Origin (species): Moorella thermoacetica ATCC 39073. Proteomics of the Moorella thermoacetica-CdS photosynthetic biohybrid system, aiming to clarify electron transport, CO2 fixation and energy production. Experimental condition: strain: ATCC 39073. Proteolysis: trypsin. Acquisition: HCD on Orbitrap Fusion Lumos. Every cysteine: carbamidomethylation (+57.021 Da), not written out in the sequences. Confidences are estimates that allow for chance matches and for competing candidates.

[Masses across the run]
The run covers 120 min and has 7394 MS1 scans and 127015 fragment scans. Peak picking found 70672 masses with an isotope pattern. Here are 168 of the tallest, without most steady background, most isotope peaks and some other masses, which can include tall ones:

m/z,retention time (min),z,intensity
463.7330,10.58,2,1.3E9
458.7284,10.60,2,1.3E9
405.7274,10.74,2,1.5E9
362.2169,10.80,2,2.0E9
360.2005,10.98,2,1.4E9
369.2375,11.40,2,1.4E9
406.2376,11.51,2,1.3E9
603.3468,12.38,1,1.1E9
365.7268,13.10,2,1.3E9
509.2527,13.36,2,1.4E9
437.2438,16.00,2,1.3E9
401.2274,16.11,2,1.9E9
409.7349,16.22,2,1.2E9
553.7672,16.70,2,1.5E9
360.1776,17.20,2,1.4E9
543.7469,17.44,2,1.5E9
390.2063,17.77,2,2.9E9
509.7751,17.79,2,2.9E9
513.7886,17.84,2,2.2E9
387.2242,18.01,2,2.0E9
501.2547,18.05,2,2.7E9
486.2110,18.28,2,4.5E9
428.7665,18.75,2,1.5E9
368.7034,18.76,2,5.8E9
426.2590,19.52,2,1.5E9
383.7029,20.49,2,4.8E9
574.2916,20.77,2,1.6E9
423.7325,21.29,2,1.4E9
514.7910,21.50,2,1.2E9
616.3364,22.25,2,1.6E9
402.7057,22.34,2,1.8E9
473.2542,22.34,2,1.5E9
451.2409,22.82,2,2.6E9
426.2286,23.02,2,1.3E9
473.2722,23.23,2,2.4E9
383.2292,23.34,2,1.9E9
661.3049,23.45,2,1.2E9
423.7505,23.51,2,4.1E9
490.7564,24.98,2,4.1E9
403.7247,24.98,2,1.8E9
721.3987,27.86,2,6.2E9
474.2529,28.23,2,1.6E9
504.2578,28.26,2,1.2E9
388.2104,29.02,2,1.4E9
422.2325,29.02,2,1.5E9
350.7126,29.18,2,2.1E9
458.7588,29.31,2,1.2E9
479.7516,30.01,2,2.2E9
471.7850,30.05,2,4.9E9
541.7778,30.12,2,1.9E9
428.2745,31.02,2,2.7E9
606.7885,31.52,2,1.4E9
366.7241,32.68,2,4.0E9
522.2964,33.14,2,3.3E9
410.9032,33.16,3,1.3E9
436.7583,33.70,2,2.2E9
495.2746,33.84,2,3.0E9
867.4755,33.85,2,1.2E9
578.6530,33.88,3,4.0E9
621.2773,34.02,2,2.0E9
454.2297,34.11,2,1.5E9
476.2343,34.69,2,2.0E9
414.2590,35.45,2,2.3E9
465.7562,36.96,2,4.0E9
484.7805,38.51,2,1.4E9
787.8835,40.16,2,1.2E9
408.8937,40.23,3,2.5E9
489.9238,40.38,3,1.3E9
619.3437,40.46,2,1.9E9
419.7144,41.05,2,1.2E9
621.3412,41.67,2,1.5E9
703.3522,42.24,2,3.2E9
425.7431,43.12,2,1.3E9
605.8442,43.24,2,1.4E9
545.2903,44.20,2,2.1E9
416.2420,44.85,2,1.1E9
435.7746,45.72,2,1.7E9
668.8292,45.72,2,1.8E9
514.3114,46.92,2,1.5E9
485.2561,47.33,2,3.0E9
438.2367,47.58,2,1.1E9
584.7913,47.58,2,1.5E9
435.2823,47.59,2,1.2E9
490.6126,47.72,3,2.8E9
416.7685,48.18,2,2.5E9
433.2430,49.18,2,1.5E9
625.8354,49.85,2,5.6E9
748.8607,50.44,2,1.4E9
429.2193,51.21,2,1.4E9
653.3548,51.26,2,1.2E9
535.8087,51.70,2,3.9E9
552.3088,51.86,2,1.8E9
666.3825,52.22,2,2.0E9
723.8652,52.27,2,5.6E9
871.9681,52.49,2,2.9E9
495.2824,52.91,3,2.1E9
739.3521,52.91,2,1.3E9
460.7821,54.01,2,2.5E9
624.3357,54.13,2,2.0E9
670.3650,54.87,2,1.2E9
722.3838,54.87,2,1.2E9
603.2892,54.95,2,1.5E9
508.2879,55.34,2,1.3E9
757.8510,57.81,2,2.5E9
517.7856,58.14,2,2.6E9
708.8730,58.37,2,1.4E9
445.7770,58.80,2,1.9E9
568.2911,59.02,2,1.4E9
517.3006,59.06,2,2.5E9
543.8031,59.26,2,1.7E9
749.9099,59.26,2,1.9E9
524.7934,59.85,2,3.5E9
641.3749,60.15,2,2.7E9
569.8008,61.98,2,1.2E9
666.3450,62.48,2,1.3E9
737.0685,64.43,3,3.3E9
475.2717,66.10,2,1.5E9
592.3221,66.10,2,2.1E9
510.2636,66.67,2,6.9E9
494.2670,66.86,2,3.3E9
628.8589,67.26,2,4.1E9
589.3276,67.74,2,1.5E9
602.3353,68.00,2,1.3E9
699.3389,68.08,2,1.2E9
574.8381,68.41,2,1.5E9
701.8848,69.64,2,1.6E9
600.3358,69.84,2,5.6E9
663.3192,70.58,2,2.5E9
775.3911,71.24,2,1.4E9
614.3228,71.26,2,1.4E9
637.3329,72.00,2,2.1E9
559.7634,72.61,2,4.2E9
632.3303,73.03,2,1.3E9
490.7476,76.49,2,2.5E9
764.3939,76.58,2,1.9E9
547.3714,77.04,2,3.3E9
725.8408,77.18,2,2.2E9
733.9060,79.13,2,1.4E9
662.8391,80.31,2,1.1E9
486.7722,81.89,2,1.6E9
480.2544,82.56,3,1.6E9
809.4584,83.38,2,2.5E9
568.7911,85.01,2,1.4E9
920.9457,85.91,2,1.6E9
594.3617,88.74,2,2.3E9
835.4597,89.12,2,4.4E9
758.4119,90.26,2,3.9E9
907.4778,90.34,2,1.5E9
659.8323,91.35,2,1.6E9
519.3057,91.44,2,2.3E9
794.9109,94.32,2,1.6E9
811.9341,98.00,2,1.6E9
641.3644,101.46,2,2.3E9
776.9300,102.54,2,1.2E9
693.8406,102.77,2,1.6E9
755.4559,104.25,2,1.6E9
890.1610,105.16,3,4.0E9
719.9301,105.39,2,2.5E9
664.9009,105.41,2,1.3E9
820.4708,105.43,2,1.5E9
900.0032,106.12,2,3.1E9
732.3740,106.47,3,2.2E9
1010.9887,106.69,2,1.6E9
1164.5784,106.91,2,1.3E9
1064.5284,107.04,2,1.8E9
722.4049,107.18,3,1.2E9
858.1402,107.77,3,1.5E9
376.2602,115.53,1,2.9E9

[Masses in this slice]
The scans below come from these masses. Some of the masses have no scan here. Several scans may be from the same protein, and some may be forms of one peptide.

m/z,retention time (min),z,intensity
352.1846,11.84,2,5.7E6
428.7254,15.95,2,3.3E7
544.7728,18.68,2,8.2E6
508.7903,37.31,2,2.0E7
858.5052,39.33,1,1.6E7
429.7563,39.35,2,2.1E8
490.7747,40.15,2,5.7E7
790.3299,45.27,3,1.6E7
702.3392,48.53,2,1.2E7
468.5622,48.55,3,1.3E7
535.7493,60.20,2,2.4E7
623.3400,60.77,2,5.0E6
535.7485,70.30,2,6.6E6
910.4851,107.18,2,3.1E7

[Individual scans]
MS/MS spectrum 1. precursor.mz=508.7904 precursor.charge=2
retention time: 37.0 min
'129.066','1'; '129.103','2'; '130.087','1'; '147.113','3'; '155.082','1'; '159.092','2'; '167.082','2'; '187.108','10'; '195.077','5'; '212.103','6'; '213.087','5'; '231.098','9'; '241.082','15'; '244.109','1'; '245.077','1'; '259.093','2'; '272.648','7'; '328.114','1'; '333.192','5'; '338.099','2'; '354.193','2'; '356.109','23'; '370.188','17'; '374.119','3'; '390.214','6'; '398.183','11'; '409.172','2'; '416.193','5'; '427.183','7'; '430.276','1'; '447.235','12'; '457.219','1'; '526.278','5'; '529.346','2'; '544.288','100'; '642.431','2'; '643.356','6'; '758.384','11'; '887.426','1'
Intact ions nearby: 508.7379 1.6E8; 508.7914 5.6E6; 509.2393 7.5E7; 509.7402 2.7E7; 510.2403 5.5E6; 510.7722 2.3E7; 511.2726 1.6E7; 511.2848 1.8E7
Marked peaks:
430.28 → y4
529.35 → y5
642.43 → y6
Top hit: SDTALVIAAR - 0.90
Probable second peptide in the scan: EEDVPGGWK [z=2] - y1 147.11, b2 259.09, y2 333.19, b3 374.12, y3 390.21, y4 447.24, y5 544.29, y6 643.36, y7 758.38, y8 887.43

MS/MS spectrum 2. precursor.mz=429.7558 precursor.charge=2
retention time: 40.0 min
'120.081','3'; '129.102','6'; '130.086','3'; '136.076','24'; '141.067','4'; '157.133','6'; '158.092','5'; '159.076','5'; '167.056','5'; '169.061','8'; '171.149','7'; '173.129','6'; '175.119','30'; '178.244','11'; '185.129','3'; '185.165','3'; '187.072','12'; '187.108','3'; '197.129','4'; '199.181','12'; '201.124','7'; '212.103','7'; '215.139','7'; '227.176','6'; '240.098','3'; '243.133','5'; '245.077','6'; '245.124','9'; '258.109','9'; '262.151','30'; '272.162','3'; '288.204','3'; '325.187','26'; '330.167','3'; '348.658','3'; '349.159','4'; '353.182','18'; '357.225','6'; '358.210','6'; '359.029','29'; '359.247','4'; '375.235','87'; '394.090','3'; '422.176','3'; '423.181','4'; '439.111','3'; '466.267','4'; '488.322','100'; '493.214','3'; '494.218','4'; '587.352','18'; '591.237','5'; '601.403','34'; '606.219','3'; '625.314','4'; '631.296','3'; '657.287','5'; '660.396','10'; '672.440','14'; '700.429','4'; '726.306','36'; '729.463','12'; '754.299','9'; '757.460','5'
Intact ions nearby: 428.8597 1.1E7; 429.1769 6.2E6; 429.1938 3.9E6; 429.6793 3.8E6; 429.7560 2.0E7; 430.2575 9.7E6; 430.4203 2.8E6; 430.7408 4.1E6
Marked peaks:
175.12 → y1
262.15 → y2
375.24 → y3
488.32 → y4
601.40 → y5
672.44 → y6
729.46 → y7
187.07 → b2
258.11 → b3
158.09 → y1-NH3
245.12 → y2-NH3
357.23 → y3-H2O
358.21 → y3-NH3
169.06 → b2-H2O
240.10 → b3-H2O
353.18 → b4-H2O
466.27 → b5-H2O
159.08 → a2
157.13 → internal AL-CO
173.13 → internal LS-CO
185.13 → internal AL
199.18 → internal LL-CO
201.12 → internal LS
227.18 → internal LL
Top hit: EGALLLSR - 0.99

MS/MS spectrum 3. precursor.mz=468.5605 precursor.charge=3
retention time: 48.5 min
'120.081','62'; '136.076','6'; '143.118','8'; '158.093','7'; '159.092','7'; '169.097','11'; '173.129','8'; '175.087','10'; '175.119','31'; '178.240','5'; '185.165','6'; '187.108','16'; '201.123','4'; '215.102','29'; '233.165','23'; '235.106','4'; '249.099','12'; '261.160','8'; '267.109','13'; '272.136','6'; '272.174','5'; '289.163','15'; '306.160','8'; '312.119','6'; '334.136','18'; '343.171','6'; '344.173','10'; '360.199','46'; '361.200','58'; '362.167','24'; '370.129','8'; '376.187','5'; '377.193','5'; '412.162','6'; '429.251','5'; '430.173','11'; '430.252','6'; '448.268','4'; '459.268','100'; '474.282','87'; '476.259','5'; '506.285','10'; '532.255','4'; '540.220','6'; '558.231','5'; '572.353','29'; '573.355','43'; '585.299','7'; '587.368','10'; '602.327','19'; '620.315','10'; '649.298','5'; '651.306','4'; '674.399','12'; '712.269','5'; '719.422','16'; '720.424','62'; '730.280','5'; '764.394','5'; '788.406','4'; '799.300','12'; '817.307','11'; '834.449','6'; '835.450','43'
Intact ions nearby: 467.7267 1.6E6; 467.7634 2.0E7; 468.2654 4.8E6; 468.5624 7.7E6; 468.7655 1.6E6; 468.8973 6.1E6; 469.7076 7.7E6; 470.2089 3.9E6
Marked peaks:
175.12 → y1
361.20 → y2
474.28 → y3
587.37 → y4
674.40 → y5
267.11 → b2
430.17 → b3
558.23 → b4
730.28 → b6
817.31 → b7
158.09 → y1-NH3
344.17 → y2-NH3
249.10 → b2-H2O
412.16 → b3-H2O
540.22 → b4-H2O
712.27 → b6-H2O
799.30 → b7-H2O
136.08 → imm(Y)
159.09 → imm(W)
Top hit: EHYQGDSILWR - 0.99
Probable second peptide in the scan: VDFIVAGGR [z=2] - b2 215.10, y3 289.16, y4 360.20, y5 459.27, y6 572.35, y7 719.42, y8 834.45

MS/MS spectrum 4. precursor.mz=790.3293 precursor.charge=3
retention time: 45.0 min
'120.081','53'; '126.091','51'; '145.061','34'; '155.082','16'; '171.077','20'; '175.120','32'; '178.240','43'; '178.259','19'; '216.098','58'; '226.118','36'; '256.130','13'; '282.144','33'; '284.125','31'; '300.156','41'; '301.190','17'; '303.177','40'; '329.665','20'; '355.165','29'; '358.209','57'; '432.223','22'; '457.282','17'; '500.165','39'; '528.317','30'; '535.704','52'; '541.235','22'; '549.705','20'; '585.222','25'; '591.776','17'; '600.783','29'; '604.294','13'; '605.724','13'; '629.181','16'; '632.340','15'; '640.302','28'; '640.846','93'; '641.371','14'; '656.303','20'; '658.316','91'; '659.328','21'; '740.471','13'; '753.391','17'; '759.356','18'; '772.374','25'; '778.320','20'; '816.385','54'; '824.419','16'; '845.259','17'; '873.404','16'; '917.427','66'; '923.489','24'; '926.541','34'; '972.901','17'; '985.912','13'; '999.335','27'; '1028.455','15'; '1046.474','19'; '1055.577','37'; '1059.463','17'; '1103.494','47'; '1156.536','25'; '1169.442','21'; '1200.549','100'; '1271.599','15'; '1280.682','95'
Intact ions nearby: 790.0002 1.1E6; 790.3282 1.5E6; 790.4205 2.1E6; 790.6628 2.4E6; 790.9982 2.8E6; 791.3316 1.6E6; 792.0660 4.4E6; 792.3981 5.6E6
Marked peaks: -
Top hit: no confident match

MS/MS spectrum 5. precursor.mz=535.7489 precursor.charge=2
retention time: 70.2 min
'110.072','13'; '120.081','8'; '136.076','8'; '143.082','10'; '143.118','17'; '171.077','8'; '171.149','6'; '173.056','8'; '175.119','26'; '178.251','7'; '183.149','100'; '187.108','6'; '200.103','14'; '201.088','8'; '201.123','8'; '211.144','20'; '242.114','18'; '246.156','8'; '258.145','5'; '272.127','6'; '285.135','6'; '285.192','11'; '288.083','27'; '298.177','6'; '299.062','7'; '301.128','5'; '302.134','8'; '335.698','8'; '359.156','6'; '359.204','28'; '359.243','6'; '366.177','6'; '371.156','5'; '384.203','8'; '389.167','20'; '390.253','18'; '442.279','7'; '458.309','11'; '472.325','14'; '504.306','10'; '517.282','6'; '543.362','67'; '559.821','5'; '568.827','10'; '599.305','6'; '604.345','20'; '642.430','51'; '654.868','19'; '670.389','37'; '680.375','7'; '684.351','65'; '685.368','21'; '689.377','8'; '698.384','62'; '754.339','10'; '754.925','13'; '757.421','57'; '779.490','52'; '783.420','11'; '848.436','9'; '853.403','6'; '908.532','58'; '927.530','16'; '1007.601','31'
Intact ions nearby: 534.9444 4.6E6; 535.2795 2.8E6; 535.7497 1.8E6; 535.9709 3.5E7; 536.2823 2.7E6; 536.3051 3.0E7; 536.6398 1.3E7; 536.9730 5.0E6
Marked peaks:
175.12 → y1
684.35 → y5
783.42 → y6
173.06 → b2
288.08 → b3
120.08 → imm(F)
Top hit: DGDVFFNTR - 0.90
Probable second peptide in the scan: PISTAEVEHVALLAR [z=3] - b2 211.14, y2 246.16, b3 298.18, y3 359.24, y4 472.33, y5 543.36, b6 599.31, y6 642.43, y7 779.49, y8 908.53, y9 1007.60

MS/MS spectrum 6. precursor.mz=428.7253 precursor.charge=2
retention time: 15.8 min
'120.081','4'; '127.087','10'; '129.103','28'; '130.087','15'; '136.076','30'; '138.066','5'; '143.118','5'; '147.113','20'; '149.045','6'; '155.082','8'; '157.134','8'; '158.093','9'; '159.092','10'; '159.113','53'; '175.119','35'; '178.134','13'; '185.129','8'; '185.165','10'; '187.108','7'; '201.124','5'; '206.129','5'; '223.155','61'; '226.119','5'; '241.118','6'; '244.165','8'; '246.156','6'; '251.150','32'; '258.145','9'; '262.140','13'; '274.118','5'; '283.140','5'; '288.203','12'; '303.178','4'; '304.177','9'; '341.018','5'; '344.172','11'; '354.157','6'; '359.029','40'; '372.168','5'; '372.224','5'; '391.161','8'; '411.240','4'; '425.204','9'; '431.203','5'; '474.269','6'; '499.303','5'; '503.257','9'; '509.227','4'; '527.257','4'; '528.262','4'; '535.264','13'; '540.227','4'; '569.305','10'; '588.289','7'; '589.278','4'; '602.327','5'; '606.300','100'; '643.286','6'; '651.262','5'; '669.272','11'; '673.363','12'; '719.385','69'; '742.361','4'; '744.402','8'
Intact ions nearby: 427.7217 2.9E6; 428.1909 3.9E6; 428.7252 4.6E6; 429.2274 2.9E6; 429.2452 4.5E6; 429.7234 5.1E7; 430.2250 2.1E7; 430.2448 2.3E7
Marked peaks:
175.12 → y1
535.26 → y4
606.30 → y5
719.39 → y6
251.15 → b2
158.09 → y1-NH3
344.17 → y2-NH3
431.20 → y3-NH3
588.29 → y5-H2O
589.28 → y5-NH3
304.18 → b3-H2O
223.16 → a2
157.13 → internal LA-CO
185.13 → internal LA
274.12 → internal SW
159.09 → imm(W)
Top hit: HLASSWR - 0.99

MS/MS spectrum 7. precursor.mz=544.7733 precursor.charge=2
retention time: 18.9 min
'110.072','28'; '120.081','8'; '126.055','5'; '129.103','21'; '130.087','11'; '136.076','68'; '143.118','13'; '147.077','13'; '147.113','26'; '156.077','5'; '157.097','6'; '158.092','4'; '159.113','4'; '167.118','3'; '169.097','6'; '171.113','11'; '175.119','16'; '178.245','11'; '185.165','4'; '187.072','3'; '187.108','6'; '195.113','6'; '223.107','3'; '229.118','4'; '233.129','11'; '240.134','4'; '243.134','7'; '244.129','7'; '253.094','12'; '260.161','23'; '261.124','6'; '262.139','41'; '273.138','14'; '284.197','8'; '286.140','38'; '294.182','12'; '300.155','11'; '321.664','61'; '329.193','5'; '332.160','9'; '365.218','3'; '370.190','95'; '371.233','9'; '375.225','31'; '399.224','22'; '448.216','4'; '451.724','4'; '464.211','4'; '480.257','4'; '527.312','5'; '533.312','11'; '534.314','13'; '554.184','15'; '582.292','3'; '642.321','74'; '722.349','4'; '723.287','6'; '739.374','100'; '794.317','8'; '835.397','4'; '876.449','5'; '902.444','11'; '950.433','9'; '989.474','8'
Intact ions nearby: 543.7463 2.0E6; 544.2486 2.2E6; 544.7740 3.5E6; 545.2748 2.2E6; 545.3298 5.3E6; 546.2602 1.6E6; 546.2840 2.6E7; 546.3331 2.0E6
Marked peaks:
175.12 → y1
448.22 → y4
273.14 → y5^2+
642.32 → y6
321.66 → y6^2+
739.37 → y7
370.19 → y7^2+
902.44 → y8
451.72 → y8^2+
989.47 → y9
187.11 → b2
158.09 → y1-NH3
722.35 → y7-NH3
169.10 → b2-H2O
332.16 → b3-H2O
159.11 → a2
167.12 → internal PP-CO
187.07 → internal GE
195.11 → internal PP
233.13 → internal YP-CO
261.12 → internal YP
136.08 → imm(Y)
Top hit: VSYPPPGESR - 0.99

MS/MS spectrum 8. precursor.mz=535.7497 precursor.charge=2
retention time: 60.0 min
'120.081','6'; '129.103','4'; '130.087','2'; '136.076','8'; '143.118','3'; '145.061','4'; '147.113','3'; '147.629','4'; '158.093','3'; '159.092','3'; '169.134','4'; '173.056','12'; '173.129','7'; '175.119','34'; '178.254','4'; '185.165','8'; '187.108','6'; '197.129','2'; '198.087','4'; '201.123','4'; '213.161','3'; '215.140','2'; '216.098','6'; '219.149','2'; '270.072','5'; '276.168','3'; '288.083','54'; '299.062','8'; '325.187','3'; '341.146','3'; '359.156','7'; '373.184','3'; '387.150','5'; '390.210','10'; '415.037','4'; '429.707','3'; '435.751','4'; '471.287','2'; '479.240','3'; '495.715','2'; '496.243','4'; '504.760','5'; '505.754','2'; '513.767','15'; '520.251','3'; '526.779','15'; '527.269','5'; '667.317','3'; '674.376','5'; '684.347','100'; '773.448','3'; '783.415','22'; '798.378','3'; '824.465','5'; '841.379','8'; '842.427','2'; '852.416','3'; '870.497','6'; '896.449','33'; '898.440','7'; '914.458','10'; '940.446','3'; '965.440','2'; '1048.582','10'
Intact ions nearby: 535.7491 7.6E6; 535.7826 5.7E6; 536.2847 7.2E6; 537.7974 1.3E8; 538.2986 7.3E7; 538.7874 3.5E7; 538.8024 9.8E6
The same precursor as scan 5, but 10 min earlier. The peaks in common include that scan's b2, b3, y1, y5 and y6.
Marked peaks:
175.12 → y1
276.17 → y2
390.21 → y3
684.35 → y5
783.42 → y6
898.44 → y7
173.06 → b2
288.08 → b3
387.15 → b4
158.09 → y1-NH3
373.18 → y3-NH3
520.25 → y4-NH3
667.32 → y5-NH3
270.07 → b3-H2O
145.06 → a2
359.16 → a4
198.09 → internal NT-H2O
216.10 → internal NT
120.08 → imm(F)
Top hit: DGDVFFNTR - 0.99

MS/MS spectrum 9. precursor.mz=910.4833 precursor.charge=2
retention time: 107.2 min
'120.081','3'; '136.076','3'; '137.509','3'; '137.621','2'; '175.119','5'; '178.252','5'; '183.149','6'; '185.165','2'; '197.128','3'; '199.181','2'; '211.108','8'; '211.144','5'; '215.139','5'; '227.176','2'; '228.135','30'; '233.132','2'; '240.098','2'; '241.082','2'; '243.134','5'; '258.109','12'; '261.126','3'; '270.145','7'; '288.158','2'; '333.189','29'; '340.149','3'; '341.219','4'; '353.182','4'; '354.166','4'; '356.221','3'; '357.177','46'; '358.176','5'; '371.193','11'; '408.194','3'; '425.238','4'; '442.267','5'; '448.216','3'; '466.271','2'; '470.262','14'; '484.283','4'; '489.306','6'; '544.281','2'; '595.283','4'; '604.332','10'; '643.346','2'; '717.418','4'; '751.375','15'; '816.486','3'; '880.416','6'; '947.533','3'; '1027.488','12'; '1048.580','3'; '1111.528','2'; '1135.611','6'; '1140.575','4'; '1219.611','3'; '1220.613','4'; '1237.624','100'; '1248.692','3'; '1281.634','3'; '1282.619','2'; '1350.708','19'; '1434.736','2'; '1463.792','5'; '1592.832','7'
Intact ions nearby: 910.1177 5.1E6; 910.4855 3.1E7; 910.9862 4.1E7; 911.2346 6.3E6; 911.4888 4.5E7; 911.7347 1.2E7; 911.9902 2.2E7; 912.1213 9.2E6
Marked peaks:
175.12 → y1
333.19 → y3
448.22 → y4
595.28 → y5
751.38 → y7
880.42 → y8
1027.49 → y9
1140.58 → y10
1237.62 → y11
1350.71 → y12
1463.79 → y13
1592.83 → y14
228.14 → b2
357.18 → b3
470.26 → b4
1219.61 → y11-H2O
211.11 → b2-NH3
340.15 → b3-NH3
442.27 → a4
183.15 → internal LP-CO
199.18 → internal IL-CO
211.14 → internal LP
215.14 → internal EI-CO
227.18 → internal IL
240.10 → internal QE-H2O
243.13 → internal EI
258.11 → internal QE
353.18 → internal QEI-H2O
356.22 → internal EIL
371.19 → internal QEI
544.28 → internal PIFEG
643.35 → internal PIFEGV
120.08 → imm(F)
1220.61 → y11-H2O isotope
Top hit: VQEILPIFEGVFDTGR - 0.99
Probable second peptide in the scan: SSIVDALSTMVIDGTLAK [z=2] - b3 288.16, y5 489.31, y6 604.33, y7 717.42, y8 816.49, y11 1135.61, y12 1248.69

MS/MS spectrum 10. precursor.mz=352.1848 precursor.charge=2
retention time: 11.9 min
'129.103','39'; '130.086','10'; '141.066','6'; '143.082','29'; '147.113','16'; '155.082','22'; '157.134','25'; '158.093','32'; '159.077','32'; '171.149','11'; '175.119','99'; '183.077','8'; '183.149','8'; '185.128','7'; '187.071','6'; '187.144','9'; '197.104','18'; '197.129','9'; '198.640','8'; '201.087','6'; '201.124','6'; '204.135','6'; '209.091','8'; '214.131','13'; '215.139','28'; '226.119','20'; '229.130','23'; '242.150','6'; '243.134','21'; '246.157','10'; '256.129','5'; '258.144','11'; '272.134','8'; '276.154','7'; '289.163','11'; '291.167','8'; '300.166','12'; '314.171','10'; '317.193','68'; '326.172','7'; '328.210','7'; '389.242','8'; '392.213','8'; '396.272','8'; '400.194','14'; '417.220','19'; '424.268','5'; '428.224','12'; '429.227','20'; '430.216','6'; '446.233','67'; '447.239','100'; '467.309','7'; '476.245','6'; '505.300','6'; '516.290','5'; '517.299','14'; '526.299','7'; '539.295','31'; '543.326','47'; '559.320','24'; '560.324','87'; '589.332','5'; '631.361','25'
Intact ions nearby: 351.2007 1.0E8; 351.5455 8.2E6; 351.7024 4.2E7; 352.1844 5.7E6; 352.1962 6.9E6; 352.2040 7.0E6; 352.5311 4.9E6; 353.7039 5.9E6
Marked peaks:
147.11 → y1
276.15 → y2
389.24 → y3
517.30 → y5
187.07 → b2
129.10 → y1-H2O
130.09 → y1-NH3
258.14 → y2-H2O
159.08 → a2
Top hit: DAGALEK - 0.90

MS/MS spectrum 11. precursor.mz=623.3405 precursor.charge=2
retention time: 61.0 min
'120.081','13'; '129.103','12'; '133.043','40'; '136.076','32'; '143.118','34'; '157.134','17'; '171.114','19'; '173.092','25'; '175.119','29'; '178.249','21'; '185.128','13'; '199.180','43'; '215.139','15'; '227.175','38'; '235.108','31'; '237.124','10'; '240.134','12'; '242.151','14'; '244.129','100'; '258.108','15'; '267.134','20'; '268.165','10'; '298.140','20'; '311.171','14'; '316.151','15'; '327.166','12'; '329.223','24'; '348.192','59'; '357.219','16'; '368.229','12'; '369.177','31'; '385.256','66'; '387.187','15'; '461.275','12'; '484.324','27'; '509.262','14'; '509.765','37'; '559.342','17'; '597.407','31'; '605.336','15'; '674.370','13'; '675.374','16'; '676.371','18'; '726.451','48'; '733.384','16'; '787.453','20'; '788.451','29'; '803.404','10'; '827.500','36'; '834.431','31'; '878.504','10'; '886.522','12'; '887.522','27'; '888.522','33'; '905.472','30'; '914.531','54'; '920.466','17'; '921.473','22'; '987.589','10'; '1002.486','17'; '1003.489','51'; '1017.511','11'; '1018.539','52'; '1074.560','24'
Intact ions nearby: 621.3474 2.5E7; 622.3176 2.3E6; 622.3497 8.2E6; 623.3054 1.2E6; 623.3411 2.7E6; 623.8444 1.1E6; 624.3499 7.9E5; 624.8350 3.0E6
Marked peaks:
175.12 → y1
385.26 → y3
484.32 → y4
597.41 → y5
726.45 → y6
827.50 → y7
914.53 → y8
1074.56 → y9
171.11 → b2
368.23 → y3-NH3
143.12 → a2
133.04 → imm(C(cam))
Top hit: GLCSTELVPLR via the M+1 peak - 0.99

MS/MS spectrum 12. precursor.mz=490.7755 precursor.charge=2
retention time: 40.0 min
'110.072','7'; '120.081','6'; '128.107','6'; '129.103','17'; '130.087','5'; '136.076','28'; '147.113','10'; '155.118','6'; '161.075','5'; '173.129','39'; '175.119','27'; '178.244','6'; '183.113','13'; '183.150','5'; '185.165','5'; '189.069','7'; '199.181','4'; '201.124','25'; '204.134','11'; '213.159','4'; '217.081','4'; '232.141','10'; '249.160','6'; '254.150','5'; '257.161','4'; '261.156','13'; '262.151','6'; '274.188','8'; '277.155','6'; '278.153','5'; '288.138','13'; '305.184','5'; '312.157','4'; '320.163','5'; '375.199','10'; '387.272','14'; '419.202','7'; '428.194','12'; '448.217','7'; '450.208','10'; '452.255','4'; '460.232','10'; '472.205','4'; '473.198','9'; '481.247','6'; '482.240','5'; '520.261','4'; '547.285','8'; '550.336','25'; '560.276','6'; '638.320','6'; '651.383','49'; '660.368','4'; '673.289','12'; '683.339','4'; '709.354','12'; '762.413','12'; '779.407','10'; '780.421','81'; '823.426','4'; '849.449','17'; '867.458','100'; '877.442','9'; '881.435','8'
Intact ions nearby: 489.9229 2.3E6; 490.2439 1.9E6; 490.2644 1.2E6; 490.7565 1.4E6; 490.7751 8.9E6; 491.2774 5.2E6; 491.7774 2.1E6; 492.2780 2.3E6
Marked peaks:
175.12 → y1
274.19 → y2
387.27 → y3
550.34 → y4
651.38 → y5
780.42 → y6
867.46 → y7
201.12 → b2
257.16 → y2-NH3
762.41 → y6-H2O
849.45 → y7-H2O
183.11 → b2-H2O
312.16 → b3-H2O
173.13 → a2
185.17 → internal LV-CO
213.16 → internal LV
217.08 → internal SE
249.16 → internal YL-CO
277.16 → internal YL
136.08 → imm(Y)
Top hit: LSETYLVR - 0.99
Probable second peptide in the scan: GVYLVTDGR [z=2] - y2 232.14, b3 320.16, y4 448.22, y5 547.29, y6 660.37

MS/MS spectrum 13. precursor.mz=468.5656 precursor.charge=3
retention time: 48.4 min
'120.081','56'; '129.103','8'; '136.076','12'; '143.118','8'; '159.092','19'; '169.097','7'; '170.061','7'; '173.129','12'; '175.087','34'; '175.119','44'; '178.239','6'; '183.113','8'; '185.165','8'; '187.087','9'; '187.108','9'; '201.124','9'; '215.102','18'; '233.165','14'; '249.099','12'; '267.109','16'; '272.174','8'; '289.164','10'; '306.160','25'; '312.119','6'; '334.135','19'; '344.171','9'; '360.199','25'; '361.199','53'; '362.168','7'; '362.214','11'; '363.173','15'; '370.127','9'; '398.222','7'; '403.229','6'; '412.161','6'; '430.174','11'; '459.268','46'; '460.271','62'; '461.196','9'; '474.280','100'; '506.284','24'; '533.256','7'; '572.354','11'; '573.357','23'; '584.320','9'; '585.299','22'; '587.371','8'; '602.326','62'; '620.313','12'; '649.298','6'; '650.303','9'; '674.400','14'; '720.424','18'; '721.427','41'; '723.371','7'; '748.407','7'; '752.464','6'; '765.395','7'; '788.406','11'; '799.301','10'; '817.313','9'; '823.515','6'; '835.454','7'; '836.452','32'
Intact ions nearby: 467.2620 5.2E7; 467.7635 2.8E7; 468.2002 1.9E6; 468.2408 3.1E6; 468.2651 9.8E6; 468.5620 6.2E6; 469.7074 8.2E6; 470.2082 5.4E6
The same precursor as scan 3 and at about the same time. Recurring here: that scan's b2, b3, b7, y1, y2, y3, y4 and y5.
Marked peaks:
175.12 → y1
361.20 → y2
474.28 → y3
587.37 → y4
674.40 → y5
267.11 → b2
430.17 → b3
817.31 → b7
344.17 → y2-NH3
249.10 → b2-H2O
412.16 → b3-H2O
799.30 → b7-H2O
136.08 → imm(Y)
159.09 → imm(W)
Top hit: EHYQGDSILWR - 0.90
Probable second peptide in the scan: VDFIVAGGR [z=2] - b2 215.10, y3 289.16, y4 360.20, y5 459.27, y6 572.35

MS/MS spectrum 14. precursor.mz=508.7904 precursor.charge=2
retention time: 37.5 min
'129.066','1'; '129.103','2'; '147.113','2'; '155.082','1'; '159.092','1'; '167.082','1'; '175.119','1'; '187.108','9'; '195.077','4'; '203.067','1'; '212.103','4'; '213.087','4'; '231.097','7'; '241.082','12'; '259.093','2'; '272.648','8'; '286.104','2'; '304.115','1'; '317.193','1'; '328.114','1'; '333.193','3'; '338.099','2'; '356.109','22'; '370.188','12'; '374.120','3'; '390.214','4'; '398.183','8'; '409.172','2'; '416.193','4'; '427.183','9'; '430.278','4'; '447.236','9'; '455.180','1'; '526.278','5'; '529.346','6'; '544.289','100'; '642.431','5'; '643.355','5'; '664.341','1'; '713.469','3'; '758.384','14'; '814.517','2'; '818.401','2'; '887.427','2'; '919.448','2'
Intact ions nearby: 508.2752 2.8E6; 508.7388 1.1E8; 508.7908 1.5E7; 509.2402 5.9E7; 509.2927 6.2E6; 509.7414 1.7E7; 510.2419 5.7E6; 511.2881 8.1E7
Same precursor as scan 1 and at about the same time. Recurring here: scan 1's y4, y5 and y6.
Marked peaks:
175.12 → y1
317.19 → y3
430.28 → y4
529.35 → y5
642.43 → y6
713.47 → y7
814.52 → y8
203.07 → b2
304.12 → b3
286.10 → b3-H2O
Top hit: SDTALVIAAR - 0.90
Probable second peptide in the scan: EEDVPGGWK [z=2] - y1 147.11, b2 259.09, y2 333.19, b3 374.12, y3 390.21, y4 447.24, y5 544.29, y6 643.36, y7 758.38, y8 887.43

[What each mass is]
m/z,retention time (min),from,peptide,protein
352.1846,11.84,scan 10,DAGALEK,"O-methyltransferase, family 2 (Q2RHR7)"
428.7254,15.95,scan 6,HLASSWR,"O-methyltransferase, family 2 (Q2RHR7)"
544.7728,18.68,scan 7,VSYPPPGESR,"O-methyltransferase, family 2 (Q2RHR7)"
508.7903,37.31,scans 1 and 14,SDTALVIAAR,"O-methyltransferase, family 2 (Q2RHR7)"
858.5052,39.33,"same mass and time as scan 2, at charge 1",EGALLLSR,"O-methyltransferase, family 2 (Q2RHR7)"
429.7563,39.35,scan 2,EGALLLSR,"O-methyltransferase, family 2 (Q2RHR7)"
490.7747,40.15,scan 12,LSETYLVR,"O-methyltransferase, family 2 (Q2RHR7)"
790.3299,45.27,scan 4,no label,-
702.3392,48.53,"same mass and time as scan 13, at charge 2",EHYQGDSILWR,"O-methyltransferase, family 2 (Q2RHR7)"
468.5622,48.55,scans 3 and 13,EHYQGDSILWR,"O-methyltransferase, family 2 (Q2RHR7)"
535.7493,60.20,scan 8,DGDVFFNTR,"O-methyltransferase, family 2 (Q2RHR7)"
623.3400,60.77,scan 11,GLCSTELVPLR via the M+1 peak,"O-methyltransferase, family 2 (Q2RHR7)"
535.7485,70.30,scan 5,DGDVFFNTR,"O-methyltransferase, family 2 (Q2RHR7)"
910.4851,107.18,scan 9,VQEILPIFEGVFDTGR,"O-methyltransferase, family 2 (Q2RHR7)"

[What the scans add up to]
- Scans 1, 2, 3, 5, 6, 7, 8, 9, 10, 11, 12, 13 and 14: 10 peptides of O-methyltransferase, family 2 (Moth_1720, Q2RHR7). These scans cover residues 80-96, 99-109, 111-117, 129-138, 160-175, 258-265 and 320-347 of its 364 residues.